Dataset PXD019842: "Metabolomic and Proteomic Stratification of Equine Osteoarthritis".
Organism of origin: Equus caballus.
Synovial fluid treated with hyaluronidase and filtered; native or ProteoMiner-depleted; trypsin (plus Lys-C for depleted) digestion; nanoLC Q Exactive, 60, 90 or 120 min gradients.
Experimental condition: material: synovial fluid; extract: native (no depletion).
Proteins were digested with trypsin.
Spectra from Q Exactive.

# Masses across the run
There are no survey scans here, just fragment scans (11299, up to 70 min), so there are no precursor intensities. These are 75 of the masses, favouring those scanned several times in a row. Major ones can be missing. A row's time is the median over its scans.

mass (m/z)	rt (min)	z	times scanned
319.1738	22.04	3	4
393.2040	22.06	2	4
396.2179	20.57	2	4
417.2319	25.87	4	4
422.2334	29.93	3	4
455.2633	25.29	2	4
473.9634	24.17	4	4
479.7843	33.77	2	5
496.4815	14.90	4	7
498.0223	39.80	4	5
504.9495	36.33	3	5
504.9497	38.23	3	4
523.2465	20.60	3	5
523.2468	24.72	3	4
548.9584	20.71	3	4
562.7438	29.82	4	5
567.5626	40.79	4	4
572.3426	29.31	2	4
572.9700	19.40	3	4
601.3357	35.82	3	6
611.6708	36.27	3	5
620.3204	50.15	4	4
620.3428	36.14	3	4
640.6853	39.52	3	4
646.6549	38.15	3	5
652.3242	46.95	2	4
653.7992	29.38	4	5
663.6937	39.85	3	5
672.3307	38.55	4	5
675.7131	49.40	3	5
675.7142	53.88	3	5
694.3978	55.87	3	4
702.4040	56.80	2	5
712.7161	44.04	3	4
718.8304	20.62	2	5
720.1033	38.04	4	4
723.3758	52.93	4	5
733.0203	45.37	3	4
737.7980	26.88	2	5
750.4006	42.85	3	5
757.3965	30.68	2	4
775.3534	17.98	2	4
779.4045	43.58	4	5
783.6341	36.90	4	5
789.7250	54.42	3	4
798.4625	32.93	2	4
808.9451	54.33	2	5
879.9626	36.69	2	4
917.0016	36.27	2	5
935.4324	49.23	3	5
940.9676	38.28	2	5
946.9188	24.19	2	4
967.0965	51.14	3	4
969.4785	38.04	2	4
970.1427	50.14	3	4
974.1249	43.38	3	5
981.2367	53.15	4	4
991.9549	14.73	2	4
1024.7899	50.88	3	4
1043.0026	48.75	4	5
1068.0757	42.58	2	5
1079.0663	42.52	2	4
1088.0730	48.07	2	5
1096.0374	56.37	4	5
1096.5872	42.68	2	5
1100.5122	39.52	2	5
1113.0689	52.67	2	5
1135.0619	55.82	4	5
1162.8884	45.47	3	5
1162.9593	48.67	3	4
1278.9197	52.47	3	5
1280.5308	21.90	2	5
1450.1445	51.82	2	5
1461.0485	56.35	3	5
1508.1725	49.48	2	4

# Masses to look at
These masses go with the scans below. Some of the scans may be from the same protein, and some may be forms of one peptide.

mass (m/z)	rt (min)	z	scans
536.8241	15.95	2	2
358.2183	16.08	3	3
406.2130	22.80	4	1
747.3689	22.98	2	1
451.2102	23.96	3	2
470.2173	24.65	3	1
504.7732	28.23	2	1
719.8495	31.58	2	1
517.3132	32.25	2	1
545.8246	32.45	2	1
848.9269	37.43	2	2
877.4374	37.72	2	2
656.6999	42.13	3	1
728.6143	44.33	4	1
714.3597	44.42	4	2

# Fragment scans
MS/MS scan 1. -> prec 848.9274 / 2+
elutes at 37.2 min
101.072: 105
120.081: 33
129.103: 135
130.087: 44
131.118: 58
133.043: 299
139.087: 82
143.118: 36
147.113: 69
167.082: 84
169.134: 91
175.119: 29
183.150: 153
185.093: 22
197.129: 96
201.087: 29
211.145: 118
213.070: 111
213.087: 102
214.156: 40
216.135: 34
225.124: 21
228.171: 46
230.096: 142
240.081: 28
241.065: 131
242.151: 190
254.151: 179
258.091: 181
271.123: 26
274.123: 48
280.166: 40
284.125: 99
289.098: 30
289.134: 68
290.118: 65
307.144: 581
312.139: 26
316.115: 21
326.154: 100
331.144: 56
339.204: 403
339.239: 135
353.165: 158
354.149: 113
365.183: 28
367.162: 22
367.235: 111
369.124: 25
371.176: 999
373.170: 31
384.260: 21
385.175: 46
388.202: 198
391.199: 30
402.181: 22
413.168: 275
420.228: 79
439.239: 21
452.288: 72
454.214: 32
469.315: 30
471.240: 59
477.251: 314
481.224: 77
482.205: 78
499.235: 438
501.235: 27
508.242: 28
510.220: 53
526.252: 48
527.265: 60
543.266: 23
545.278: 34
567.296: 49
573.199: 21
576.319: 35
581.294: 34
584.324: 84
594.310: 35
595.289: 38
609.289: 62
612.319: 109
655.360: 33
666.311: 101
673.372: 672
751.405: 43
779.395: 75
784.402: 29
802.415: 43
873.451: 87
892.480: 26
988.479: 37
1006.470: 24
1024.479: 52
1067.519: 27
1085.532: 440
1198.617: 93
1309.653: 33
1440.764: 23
Peak identities:
101.072	Imm-Q
129.103	y1-H2O+
130.087	y1-NH3+
133.043	a1+
147.113	y1+
169.134	PV-CO internal
183.150	PL-CO internal
185.093	PD-CO internal
197.129	PV internal
201.087	AE internal
211.145	PL internal
213.087	PD internal
214.156	LQ-CO internal
230.096	a2+
240.081	b2-H2O+
242.151	LQ internal
254.151	PVG internal
258.091	b2+
274.123	IC(+57.02) internal
284.125	PDA internal
289.134	y2-H2O+
290.118	y2-NH3+
307.144	y2+
316.115	DAE internal
331.144	GIC(+57.02) internal
339.204	PLQ internal
353.165	b3-H2O+
367.235	PVGI internal
371.176	b3+
413.168	PDAE internal
420.228	y3+
452.288	PLQL internal
471.240	a4+
477.251	y4+
481.224	b4-H2O+
482.205	b4-NH3+
499.235	b4+
510.220	PDAEP internal
527.265	PVGIC(+57.02) internal
543.266	y10++
576.319	y5+
584.324	a5+
594.310	b5-H2O+
595.289	b5-NH3+
609.289	PDAEPV internal
612.319	b5+
673.372	y6+
784.402	y7-H2O+
802.415	y7+
873.451	y8+
988.479	y9+
1006.470	b9-H2O+
1024.479	b9+
1067.519	y10-H2O+
1085.532	y10+
1198.617	y11+
1309.653	y12-NH3+
Call: C(+57.02)PLQLPDAEPVGIC(+57.02)K
Match confidence: firm
Alternatives: n/a
From: Fetuin B (FETUB, F6RRV1)

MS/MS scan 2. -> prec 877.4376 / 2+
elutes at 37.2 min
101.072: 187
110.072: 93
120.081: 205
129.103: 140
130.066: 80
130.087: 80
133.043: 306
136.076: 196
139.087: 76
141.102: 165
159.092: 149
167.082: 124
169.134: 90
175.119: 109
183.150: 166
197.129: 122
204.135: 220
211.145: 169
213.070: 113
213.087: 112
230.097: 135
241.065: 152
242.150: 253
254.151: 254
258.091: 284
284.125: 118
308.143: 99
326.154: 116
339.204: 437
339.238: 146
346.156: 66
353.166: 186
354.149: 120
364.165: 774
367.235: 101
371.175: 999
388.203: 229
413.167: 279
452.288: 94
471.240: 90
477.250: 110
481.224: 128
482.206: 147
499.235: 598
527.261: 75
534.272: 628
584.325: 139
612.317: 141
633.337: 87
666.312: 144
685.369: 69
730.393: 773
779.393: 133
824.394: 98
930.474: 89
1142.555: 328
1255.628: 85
Peak identities: no ion series assigned
Call: none found

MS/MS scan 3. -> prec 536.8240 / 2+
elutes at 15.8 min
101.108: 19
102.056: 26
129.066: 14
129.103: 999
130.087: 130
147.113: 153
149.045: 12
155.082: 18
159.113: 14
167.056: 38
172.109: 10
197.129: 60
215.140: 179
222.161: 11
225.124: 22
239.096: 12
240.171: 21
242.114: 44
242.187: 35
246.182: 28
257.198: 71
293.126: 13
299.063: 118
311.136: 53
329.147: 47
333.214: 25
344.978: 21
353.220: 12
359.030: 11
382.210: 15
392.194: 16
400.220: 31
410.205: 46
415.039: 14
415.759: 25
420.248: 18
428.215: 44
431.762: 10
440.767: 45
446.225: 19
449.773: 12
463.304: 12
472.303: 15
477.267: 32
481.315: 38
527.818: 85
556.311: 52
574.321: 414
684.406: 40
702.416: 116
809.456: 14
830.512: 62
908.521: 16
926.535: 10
Peak identities:
101.108	Imm-K
102.056	a1+
129.103	y1-H2O+
130.087	y1-NH3+
147.113	y1+
155.082	PG internal
215.140	a2+
225.124	b2-H2O+
242.114	PGS internal
242.187	LK internal
246.182	y2+
257.198	KK internal
329.147	PGSS internal
333.214	y3+
353.220	b3-H2O+
415.759	y8++
420.248	y4+
428.215	PGSSV internal
472.303	y9++
477.267	y5+
481.315	b4-H2O+
527.818	p-H2O++
556.311	y6-H2O+
574.321	y6+
684.406	y7-H2O+
702.416	y7+
809.456	b8-H2O+
830.512	y8+
908.521	b9-H2O+
926.535	b9+
Call: ELKKPGSSVK
Match confidence: firm
Alternatives: n/a
From: Ig-like domain-containing protein (A0A3Q2H306)

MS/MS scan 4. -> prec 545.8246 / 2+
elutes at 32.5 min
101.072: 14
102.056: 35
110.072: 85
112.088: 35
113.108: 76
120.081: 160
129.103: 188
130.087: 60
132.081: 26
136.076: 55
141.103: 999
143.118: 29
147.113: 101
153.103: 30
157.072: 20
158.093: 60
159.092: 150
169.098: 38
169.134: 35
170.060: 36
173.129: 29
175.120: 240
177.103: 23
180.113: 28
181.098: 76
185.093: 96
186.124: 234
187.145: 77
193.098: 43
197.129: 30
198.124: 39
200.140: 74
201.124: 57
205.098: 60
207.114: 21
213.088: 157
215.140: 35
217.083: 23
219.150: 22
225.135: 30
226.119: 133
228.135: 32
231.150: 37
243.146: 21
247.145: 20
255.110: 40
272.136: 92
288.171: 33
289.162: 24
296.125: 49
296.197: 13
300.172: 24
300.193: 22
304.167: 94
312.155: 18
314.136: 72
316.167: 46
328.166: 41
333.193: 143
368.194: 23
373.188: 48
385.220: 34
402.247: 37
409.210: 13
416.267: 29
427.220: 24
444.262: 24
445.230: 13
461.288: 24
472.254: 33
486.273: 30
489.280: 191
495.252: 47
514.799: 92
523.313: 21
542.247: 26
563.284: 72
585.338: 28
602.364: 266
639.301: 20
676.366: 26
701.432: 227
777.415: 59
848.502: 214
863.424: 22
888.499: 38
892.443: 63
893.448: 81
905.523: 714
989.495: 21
Peak identities:
112.088	Imm-R-NH3
120.081	Imm-F
158.093	y1-NH3+
175.120	y1+
186.124	b1+
225.135	b2-H2O+
226.119	b2-NH3+
243.146	b2+
272.136	y2-NH3+
289.162	y2+
300.193	VLS internal
304.167	GFV internal
373.188	b3-NH3+
385.220	y3-NH3+
402.247	y3+
444.262	y8-H2O++
461.288	a4+
472.254	b4-NH3+
489.280	b4+
585.338	b5-NH3+
602.364	b5+
701.432	y6+
848.502	y7+
888.499	y8-NH3+
905.523	y8+
Call: (+57.02)-KGFVLSLNR
Match confidence: good
Alternatives: n/a
From: Fetuin B (FETUB, F6RRV1)

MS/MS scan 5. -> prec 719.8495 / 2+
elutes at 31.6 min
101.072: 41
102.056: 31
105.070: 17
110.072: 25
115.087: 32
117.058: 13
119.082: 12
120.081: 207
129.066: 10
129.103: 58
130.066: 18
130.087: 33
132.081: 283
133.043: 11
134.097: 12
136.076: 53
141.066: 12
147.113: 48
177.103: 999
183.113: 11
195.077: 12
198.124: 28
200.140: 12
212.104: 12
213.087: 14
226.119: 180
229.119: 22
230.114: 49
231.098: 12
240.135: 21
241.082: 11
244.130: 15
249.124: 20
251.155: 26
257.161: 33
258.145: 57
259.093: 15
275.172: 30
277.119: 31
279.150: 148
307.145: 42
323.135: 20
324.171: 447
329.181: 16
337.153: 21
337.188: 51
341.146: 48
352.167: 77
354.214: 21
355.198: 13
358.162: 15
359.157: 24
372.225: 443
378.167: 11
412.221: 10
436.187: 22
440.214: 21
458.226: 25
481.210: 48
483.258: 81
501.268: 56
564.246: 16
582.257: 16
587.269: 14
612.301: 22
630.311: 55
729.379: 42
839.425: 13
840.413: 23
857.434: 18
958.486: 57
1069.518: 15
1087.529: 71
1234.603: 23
Peak identities:
101.072	Imm-Q
102.056	Imm-E
120.081	Imm-F
129.103	y1-H2O+
130.087	y1-NH3+
147.113	y1+
177.103	a1+
198.124	PQ-CO internal
212.104	TQ-H2O internal
213.087	ET-H2O internal
226.119	PQ internal
229.119	VE internal
230.114	TQ internal
231.098	ET internal
241.082	EE-H2O internal
249.124	FE-CO internal
257.161	y2-H2O+
258.145	y2-NH3+
259.093	EE internal
275.172	y2+
277.119	FE internal
307.145	y5-NH3++
324.171	a2+
329.181	TQV internal
341.146	ETQ-H2O internal
352.167	b2+
354.214	y3-H2O+
355.198	y3-NH3+
358.162	VEE internal
359.157	ETQ internal
372.225	y3+
378.167	FET internal
458.226	ETQV internal
481.210	b3+
483.258	y4-H2O+
501.268	y4+
564.246	b4-H2O+
582.257	b4+
612.301	y5-H2O+
630.311	y5+
729.379	y6+
839.425	y7-H2O+
840.413	y7-NH3+
857.434	y7+
958.486	y8+
1069.518	y9-H2O+
1087.529	y9+
1234.603	y10+
Call: (+57.02)-FFETQVEEPQK
Match confidence: good
Alternatives: n/a
From: Fetuin B (FETUB, F6RRV1)

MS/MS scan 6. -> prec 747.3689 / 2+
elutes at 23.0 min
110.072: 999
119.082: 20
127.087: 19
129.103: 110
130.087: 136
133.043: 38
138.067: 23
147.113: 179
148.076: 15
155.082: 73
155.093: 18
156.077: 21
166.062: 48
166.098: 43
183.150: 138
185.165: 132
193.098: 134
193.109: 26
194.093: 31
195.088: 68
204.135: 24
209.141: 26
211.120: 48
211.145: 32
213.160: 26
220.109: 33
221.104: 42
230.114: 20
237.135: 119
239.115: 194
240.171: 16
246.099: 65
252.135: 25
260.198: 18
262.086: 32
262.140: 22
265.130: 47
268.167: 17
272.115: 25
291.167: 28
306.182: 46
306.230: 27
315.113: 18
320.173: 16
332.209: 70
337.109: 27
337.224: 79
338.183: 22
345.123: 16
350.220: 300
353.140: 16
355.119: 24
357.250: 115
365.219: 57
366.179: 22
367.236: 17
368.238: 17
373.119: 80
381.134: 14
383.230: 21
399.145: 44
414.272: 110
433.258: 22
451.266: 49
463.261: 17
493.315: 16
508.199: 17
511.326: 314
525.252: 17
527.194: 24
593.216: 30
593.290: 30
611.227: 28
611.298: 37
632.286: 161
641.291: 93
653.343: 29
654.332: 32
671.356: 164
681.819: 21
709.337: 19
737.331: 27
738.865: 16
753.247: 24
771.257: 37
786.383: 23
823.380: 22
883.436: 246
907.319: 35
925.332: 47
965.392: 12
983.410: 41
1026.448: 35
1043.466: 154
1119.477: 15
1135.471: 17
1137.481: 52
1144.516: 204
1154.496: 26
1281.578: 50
Peak identities:
110.072	Imm-H
127.087	PG-CO internal
129.103	y1-H2O+
130.087	y1-NH3+
133.043	Imm-C(cam)
147.113	y1+
155.082	PG internal
183.150	PI-CO internal
185.165	a2+
209.141	VH-CO internal
211.120	HT-CO internal
211.145	PI internal
213.160	b2+
221.104	HT-H2O internal
237.135	VH internal
239.115	HT internal
252.135	PGP internal
260.198	y2+
262.086	TC(+57.02) internal
268.167	GPI internal
315.113	C(+57.02)PG internal
320.173	VHT-H2O internal
332.209	b3-H2O+
338.183	VHT internal
350.220	b3+
357.250	y3+
365.219	PGPI internal
373.119	C(+57.02)PD internal
381.134	HTC(+57.02)-H2O internal
399.145	HTC(+57.02) internal
414.272	y4+
433.258	b4-H2O+
451.266	b4+
511.326	y5+
527.194	PDC(+57.02)PG internal
593.290	b5-H2O+
611.298	b5+
632.286	y11-H2O++
641.291	y11++
654.332	y6-NH3+
671.356	y6+
681.819	y12-H2O++
786.383	y7+
823.380	b7+
883.436	y8+
965.392	b8-H2O+
983.410	b8+
1026.448	y9-NH3+
1043.466	y9+
1119.477	b10-H2O+
1137.481	b10+
1144.516	y10+
1281.578	y11+
Call: IVHTC(+57.02)PDC(+57.02)PGPIK
Match confidence: firm
Alternatives: n/a
From: Fetuin B (FETUB, F6RRV1)

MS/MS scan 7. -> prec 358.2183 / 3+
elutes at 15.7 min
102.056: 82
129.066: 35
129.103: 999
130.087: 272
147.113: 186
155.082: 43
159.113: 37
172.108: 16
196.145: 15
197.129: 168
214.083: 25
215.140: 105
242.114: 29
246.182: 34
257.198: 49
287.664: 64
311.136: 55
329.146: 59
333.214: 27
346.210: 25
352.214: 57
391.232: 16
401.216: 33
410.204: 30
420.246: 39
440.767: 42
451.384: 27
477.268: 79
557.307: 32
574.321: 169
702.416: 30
Same neutral mass as scan 3, at another charge and at about the same time. The peaks in common include scan 3's y1+, y2+, y3+, y4+, y5+, y6+ and y7+.
Peak identities:
102.056	a1+
129.103	y1-H2O+
130.087	y1-NH3+
147.113	y1+
215.140	a2+
242.114	PGS internal
246.182	y2+
287.664	y6++
329.146	PGSS internal
333.214	y3+
352.214	p-H2O+++
420.246	y4+
477.268	y5+
574.321	y6+
702.416	y7+
Call: ELKKPGSSVK
Match confidence: firm
Alternatives: n/a
From: Ig-like domain-containing protein (A0A3Q2H306)

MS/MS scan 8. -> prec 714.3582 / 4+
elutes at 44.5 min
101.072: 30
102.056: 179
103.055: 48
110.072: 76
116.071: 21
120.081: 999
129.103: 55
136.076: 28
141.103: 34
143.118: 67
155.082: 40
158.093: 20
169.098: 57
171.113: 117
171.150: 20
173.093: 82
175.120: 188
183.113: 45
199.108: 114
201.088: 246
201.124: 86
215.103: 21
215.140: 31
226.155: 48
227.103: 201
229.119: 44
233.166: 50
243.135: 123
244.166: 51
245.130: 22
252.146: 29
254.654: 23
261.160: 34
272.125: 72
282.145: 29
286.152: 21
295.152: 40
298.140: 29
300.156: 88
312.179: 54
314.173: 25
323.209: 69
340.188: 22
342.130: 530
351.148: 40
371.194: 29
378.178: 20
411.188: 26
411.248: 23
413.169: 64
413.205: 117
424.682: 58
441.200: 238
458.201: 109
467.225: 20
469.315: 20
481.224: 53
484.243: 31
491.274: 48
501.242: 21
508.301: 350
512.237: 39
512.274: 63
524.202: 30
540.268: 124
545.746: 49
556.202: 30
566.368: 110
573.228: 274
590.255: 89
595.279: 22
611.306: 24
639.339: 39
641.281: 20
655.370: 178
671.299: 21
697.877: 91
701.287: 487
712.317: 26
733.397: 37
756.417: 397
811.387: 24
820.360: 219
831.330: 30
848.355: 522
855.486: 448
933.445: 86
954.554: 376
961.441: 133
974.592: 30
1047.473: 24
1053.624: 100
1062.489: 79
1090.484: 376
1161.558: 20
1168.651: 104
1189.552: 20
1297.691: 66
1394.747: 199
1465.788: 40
Peak identities:
101.072	Imm-Q
102.056	Imm-E
110.072	Imm-H
120.081	Imm-F
141.103	AP-CO internal
143.118	VA-CO internal
158.093	y1-NH3+
169.098	AP internal
171.113	VA internal
173.093	AE-CO internal
175.120	y1+
183.113	VT-H2O internal
199.108	PE-CO internal
201.088	AE internal
201.124	VT internal
215.103	DV internal
215.140	LE-CO internal
227.103	PE internal
229.119	EV internal
233.166	FL-CO internal
243.135	LE internal
245.130	FP internal
254.654	y4++
261.160	FL internal
272.125	AEA internal
282.145	EVA-H2O internal
286.152	b2+
295.152	y2-NH3+
298.140	EAP internal
300.156	EVA internal
312.179	y2+
314.173	DVV internal
342.130	PED internal
351.148	b6++
371.194	VAEA internal
411.248	y3+
413.169	APED internal
424.682	b7++
441.200	PEDV internal
458.201	b4+
481.224	b8++
491.274	y4-NH3+
508.301	y4+
540.268	PEDVV internal
545.746	b9++
556.202	b5-NH3+
573.228	b5+
595.279	b10++
639.339	PEDVVV internal
655.370	y5+
697.877	y12++
701.287	b6+
733.397	y13++
756.417	y6+
820.360	a7+
831.330	b7-NH3+
848.355	b7+
855.486	y7+
933.445	a8+
954.554	y8+
961.441	b8+
1053.624	y9+
1062.489	a9+
1090.484	b9+
1161.558	a10+
1168.651	y10+
1189.552	b10+
1297.691	y11+
1394.747	y12+
1465.788	y13+
Call: REGDDQFLEVAEAPEDVVVTFPVHR
Match confidence: firm
Alternatives: n/a
From: Alpha-1-B glycoprotein (A1BG, F6VJR6)

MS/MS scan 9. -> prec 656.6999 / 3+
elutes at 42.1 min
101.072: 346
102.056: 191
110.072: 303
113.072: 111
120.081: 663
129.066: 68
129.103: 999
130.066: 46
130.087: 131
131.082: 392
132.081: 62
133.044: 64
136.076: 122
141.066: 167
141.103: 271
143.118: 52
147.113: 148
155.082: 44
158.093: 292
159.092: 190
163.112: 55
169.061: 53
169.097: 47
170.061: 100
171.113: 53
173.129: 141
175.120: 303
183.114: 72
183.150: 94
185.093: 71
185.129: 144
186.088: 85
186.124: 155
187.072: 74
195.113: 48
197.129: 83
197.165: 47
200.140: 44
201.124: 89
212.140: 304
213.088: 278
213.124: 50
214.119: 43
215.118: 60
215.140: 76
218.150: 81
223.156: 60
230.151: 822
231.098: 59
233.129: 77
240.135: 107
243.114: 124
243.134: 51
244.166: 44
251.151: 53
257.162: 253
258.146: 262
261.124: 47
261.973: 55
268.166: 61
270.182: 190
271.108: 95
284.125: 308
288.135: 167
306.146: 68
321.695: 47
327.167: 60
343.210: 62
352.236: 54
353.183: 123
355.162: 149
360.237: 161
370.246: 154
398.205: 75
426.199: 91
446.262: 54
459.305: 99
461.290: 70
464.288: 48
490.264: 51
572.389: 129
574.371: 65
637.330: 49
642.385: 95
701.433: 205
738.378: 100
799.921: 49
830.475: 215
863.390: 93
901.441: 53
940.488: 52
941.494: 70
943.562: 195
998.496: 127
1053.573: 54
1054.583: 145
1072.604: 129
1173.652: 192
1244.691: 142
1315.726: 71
Peak identities:
101.072	a1+
102.056	Imm-E
129.066	b1+
158.093	y1-NH3+
175.120	y1+
214.119	AAA internal
240.135	b2-NH3+
257.162	b2+
270.182	LVG internal
284.125	PDA internal
343.210	y3-NH3+
352.236	b3-H2O+
355.162	PDAA internal
360.237	y3+
370.246	b3+
426.199	PDAAA internal
459.305	y4+
572.389	y5+
701.433	y6+
799.921	y15++
830.475	y7+
943.562	y8+
1054.583	y9-H2O+
1072.604	y9+
1173.652	y10+
1244.691	y11+
1315.726	y12+
Call: (+57.02)-AKLPDAAATELEELVGKR
Match confidence: good
Alternatives: n/a
From: Vitamin D-binding protein (GC, F6T0P6)

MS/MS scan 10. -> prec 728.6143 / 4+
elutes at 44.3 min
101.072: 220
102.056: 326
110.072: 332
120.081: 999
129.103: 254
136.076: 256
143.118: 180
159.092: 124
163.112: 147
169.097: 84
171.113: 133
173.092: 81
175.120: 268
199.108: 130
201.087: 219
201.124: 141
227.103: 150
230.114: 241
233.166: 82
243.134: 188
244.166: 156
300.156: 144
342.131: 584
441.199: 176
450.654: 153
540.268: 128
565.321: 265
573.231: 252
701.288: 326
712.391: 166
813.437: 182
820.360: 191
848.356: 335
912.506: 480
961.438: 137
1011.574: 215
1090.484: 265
Peak identities:
101.072	Imm-Q
102.056	Imm-E
110.072	Imm-H
120.081	Imm-F
143.118	VA-CO internal
169.097	AP internal
171.113	VA internal
173.092	AE-CO internal
175.120	y1+
199.108	PE-CO internal
201.087	AE internal
201.124	VT internal
227.103	PE internal
243.134	LE internal
300.156	EVA internal
342.131	PED internal
441.199	PEDV internal
540.268	PEDVV internal
565.321	y4+
573.231	b5+
701.288	b6+
712.391	y5+
813.437	y6+
820.360	a7+
848.356	b7+
912.506	y7+
961.438	b8+
1011.574	y8+
1090.484	b9+
Call: REGDDQFLEVAEAPEDVVVTFPVH(+57.02)R
Match confidence: tentative
Alternatives: n/a
From: Alpha-1-B glycoprotein (A1BG, F6VJR6), if the peptide is right

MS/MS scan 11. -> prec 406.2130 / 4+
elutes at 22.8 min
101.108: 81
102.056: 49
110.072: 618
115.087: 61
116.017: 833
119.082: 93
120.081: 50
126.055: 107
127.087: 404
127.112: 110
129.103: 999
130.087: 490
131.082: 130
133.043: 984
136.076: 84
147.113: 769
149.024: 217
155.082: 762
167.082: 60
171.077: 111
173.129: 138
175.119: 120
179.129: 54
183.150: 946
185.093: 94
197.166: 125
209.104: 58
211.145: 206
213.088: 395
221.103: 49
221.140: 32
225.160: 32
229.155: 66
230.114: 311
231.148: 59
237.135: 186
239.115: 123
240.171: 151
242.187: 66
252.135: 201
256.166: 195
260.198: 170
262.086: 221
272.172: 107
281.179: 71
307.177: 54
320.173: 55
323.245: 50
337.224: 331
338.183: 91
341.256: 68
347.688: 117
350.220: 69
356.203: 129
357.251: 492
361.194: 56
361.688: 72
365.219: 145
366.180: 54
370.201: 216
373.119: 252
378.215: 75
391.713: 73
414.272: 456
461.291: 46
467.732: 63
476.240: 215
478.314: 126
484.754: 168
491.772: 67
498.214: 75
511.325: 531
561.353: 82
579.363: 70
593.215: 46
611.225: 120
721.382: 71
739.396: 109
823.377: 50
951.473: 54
Compared with scan 6, the neutral mass is about 128.10 Da heavier. Recurring here: that scan's y1+, y2+, y3+, y4+ and y5+. Moved by the same mass: scan 6's b2+ to 341.256 (b3+ here), b3+ to 478.314 (b4+ here), b4+ to 579.363 (b5+ here), b5+ to 739.396 (b6+ here), b7+ to 951.473 (b8+ here).
Peak identities:
101.108	a1+
110.072	Imm-H
129.103	y1-H2O+
130.087	y1-NH3+
133.043	Imm-C(cam)
147.113	y1+
179.129	y3++
225.160	b2-NH3+
231.148	b4-NH3++
242.187	b2+
252.135	PGP internal
256.166	y5++
260.198	y2+
281.179	b5-H2O++
320.173	VHT-H2O internal
323.245	b3-H2O+
338.183	VHT internal
341.256	b3+
350.220	IVH internal
357.251	y3+
361.194	b6-H2O++
361.688	b6-NH3++
365.219	PGPI internal
370.201	b6++
373.119	C(+57.02)PD internal
414.272	y4+
461.291	b4-NH3+
467.732	b8-NH3++
476.240	b8++
478.314	b4+
498.214	VHTC(+57.02) internal
511.325	y5+
561.353	b5-H2O+
579.363	b5+
721.382	b6-H2O+
739.396	b6+
951.473	b8+
Call: KIVHTC(+57.02)PDC(+57.02)PGPIK
Match confidence: firm
Alternatives: n/a
From: Fetuin B (FETUB, F6RRV1)

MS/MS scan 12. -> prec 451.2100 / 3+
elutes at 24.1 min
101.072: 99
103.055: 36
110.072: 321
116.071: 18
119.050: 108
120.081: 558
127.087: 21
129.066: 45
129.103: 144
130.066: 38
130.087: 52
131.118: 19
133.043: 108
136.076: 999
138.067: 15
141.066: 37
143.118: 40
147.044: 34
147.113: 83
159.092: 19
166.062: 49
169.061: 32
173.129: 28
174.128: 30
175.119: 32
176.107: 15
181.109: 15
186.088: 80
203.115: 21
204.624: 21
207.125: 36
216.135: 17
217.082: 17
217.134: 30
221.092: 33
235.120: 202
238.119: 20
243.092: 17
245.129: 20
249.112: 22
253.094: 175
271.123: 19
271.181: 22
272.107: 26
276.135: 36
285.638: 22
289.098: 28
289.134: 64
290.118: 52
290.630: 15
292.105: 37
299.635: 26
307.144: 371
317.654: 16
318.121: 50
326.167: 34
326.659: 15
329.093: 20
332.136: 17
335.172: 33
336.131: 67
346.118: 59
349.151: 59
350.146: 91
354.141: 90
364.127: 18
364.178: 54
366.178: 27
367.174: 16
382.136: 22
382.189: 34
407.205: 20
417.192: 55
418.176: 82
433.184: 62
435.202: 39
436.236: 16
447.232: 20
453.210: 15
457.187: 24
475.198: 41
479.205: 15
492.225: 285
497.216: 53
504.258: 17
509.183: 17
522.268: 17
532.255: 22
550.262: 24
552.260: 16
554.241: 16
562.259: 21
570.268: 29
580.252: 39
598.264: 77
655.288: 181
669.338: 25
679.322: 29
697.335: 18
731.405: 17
Peak identities:
101.072	Imm-Q
110.072	Imm-H
120.081	Imm-F
129.103	y1-H2O+
130.087	y1-NH3+
133.043	Imm-C(cam)
136.076	Imm-Y
147.113	y1+
186.088	GQ internal
207.125	PH-CO internal
217.082	DT internal
217.134	a2+
221.092	YG internal
235.120	PH internal
245.129	b2+
249.112	b4++
253.094	HD internal
289.098	QC(+57.02) internal
289.134	y2-H2O+
290.118	y2-NH3+
290.630	b5-H2O++
299.635	b5++
307.144	y2+
336.131	HDT-H2O internal
346.118	GQC(+57.02) internal
349.151	YGQ internal
350.146	PHD internal
354.141	HDT internal
364.178	b3-H2O+
382.189	b3+
417.192	y3-H2O+
418.176	y3-NH3+
435.202	y3+
453.210	HDTV internal
475.198	y4-NH3+
479.205	b4-H2O+
492.225	y4+
497.216	b4+
509.183	YGQC(+57.02) internal
550.262	PHDTV internal
570.268	a5+
580.252	b5-H2O+
598.264	b5+
655.288	y5+
669.338	a6+
679.322	b6-H2O+
697.335	b6+
Call: FPHDTVYGQC(+57.02)K
Match confidence: firm
Alternatives: n/a
From: Fetuin B (FETUB, F6RRV1)

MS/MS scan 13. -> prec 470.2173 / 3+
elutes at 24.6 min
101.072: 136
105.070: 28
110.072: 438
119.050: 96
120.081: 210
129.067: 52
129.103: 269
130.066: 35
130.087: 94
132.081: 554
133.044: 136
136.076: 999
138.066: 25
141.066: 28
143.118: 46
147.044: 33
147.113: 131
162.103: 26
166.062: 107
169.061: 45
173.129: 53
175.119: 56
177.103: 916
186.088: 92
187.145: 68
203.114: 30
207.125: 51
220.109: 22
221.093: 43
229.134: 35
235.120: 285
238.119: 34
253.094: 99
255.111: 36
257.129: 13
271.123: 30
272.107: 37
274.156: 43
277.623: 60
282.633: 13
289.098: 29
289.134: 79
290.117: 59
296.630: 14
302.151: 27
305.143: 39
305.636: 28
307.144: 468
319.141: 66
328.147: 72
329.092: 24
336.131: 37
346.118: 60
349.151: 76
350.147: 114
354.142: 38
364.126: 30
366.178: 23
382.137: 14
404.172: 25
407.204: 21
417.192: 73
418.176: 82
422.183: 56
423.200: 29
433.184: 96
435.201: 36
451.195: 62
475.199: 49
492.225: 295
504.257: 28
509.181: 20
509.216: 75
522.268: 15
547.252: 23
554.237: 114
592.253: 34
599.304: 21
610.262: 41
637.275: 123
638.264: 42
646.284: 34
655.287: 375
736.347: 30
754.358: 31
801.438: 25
Relative to scan 12, this peptide measures about 57.02 Da heavier. Recurring here: scan 12's y1+, y2+, y3+ and y4+. Moved by the same mass, divided by the ion's charge: that scan's b2+ to 302.151, b4+ to 554.237, b4++ to 277.623, b5+ to 655.287, b5++ to 328.147.
Peak identities:
101.072	Imm-Q
110.072	Imm-H
120.081	Imm-F
129.103	y1-H2O+
130.087	y1-NH3+
133.044	Imm-C(cam)
136.076	Imm-Y
147.113	y1+
177.103	a1+
186.088	GQ internal
207.125	PH-CO internal
220.109	b3++
221.093	YG internal
235.120	PH internal
253.094	HD internal
274.156	a2+
277.623	b4++
289.098	QC(+57.02) internal
289.134	y2-H2O+
290.117	y2-NH3+
302.151	b2+
307.144	y2+
319.141	b5-H2O++
328.147	b5++
336.131	HDT-H2O internal
346.118	GQC(+57.02) internal
349.151	YGQ internal
350.147	PHD internal
354.142	HDT internal
417.192	y3-H2O+
418.176	y3-NH3+
435.201	y3+
451.195	PHDT internal
475.199	y4-NH3+
492.225	y4+
509.181	YGQC(+57.02) internal
554.237	b4+
637.275	b5-H2O+
638.264	y5-NH3+
655.287	b5+
736.347	b6-H2O+
754.358	b6+
Call: (+57.02)-FPHDTVYGQC(+57.02)K
Match confidence: fair
Alternatives: FPH(+57.02)DTVYGQC(+57.02)K (speculative)
From: Fetuin B (FETUB, F6RRV1), if the peptide is right

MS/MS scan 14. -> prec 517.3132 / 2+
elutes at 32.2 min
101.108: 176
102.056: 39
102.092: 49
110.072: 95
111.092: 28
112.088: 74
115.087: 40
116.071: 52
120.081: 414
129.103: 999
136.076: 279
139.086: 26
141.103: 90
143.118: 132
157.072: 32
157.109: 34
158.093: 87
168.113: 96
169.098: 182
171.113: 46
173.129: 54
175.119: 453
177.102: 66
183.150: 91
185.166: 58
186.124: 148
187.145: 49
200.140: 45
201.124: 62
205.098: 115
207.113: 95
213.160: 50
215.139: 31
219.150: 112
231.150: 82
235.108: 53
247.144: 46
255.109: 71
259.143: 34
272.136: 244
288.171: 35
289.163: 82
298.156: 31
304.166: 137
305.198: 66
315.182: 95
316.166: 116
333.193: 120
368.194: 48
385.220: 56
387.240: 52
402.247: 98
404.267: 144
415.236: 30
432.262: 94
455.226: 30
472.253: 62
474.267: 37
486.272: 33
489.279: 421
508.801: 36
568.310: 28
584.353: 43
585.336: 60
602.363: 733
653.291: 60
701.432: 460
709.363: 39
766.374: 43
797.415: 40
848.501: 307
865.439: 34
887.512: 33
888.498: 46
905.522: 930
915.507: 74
Against scan 4, this peptide measures about 57.02 Da lighter. Shared peaks include that scan's y1+, y2+, y3+, y6+, y7+ and y8+. Shifted by that mass: scan 4's b2+ to 186.124, b4+ to 432.262.
Peak identities:
101.108	a1+
112.088	Imm-R-NH3
120.081	Imm-F
157.109	y1-H2O+
158.093	y1-NH3+
168.113	b2-H2O+
169.098	b2-NH3+
173.129	LS-CO internal
175.119	y1+
177.102	GF-CO internal
185.166	VL-CO internal
186.124	b2+
201.124	LS internal
205.098	GF internal
213.160	VL internal
219.150	FV-CO internal
247.144	FV internal
272.136	y2-NH3+
289.163	y2+
304.166	GFV internal
305.198	a3+
315.182	b3-H2O+
316.166	b3-NH3+
333.193	b3+
385.220	y3-NH3+
402.247	y3+
404.267	a4+
415.236	b4-NH3+
432.262	b4+
472.253	y4-NH3+
489.279	y4+
508.801	p-NH3++
584.353	y5-H2O+
585.336	y5-NH3+
602.363	y5+
701.432	y6+
848.501	y7+
887.512	y8-H2O+
888.498	y8-NH3+
905.522	y8+
Call: KGFVLSLNR
Match confidence: firm
Alternatives: n/a
From: Fetuin B (FETUB, F6RRV1)

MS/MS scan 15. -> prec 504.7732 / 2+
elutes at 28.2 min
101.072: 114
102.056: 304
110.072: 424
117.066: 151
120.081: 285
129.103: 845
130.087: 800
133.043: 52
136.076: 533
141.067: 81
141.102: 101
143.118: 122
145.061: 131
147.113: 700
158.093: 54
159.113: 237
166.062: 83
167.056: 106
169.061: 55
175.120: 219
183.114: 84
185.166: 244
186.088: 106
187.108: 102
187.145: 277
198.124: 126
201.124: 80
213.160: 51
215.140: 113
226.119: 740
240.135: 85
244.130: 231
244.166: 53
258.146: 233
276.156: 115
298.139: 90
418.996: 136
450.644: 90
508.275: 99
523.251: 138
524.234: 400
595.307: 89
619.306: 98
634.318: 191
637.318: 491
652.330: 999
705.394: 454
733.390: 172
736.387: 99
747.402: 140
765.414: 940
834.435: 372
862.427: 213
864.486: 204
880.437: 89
Peak identities:
117.066	a2+
129.103	y1-H2O+
130.087	y1-NH3+
145.061	b2+
147.113	y1+
159.113	SV-CO internal
185.166	VI-CO internal
187.108	SV internal
213.160	VI internal
226.119	b3-H2O+
240.135	IGS-H2O internal
244.130	b3+
258.146	IGS internal
298.139	y2+
508.275	y4+
595.307	y5+
634.318	y6-H2O+
652.330	y6+
747.402	y7-H2O+
765.414	y7+
834.435	a9+
862.427	b9+
864.486	y8+
Call: GSVIGSPLEK, carrying a sodium ion in place of a proton (+21.982 Da) at an undetermined site
Match confidence: good
Alternatives: n/a
From: Fetuin B (FETUB, F6RRV1)

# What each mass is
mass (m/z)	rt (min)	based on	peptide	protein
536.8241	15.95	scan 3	ELKKPGSSVK	Ig-like domain-containing protein (A0A3Q2H306)
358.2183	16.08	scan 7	ELKKPGSSVK	Ig-like domain-containing protein (A0A3Q2H306)
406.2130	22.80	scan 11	KIVHTC(+57.02)PDC(+57.02)PGPIK	FETUB
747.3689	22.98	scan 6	IVHTC(+57.02)PDC(+57.02)PGPIK	FETUB
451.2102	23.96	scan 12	FPHDTVYGQC(+57.02)K	FETUB
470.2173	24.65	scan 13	(+57.02)-FPHDTVYGQC(+57.02)K (uncertain)	FETUB, if the peptide is right
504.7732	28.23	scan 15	GSVIGSPLEK with a sodium ion in place of a proton (+21.982 Da); the site is not settled	FETUB
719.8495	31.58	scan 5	(+57.02)-FFETQVEEPQK	FETUB
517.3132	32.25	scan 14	KGFVLSLNR	FETUB
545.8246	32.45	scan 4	(+57.02)-KGFVLSLNR	FETUB
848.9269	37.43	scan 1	C(+57.02)PLQLPDAEPVGIC(+57.02)K	FETUB
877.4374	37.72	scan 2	unknown	-
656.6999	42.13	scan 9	(+57.02)-AKLPDAAATELEELVGKR	Vitamin D-binding protein (F6T0P6)
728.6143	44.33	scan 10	REGDDQFLEVAEAPEDVVVTFPVH(+57.02)R (only a guess)	A1BG, if the peptide is right
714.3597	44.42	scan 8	REGDDQFLEVAEAPEDVVVTFPVHR	A1BG

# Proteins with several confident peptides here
- Scans 1, 4, 5, 6, 11, 12, 14 and 15: 7 peptides of Fetuin B (FETUB, F6RRV1). These scans cover residues 63-71, 113-123, 150-163, 230-254 and 262-272 of its 371 residues. Scan 13 may belong here too.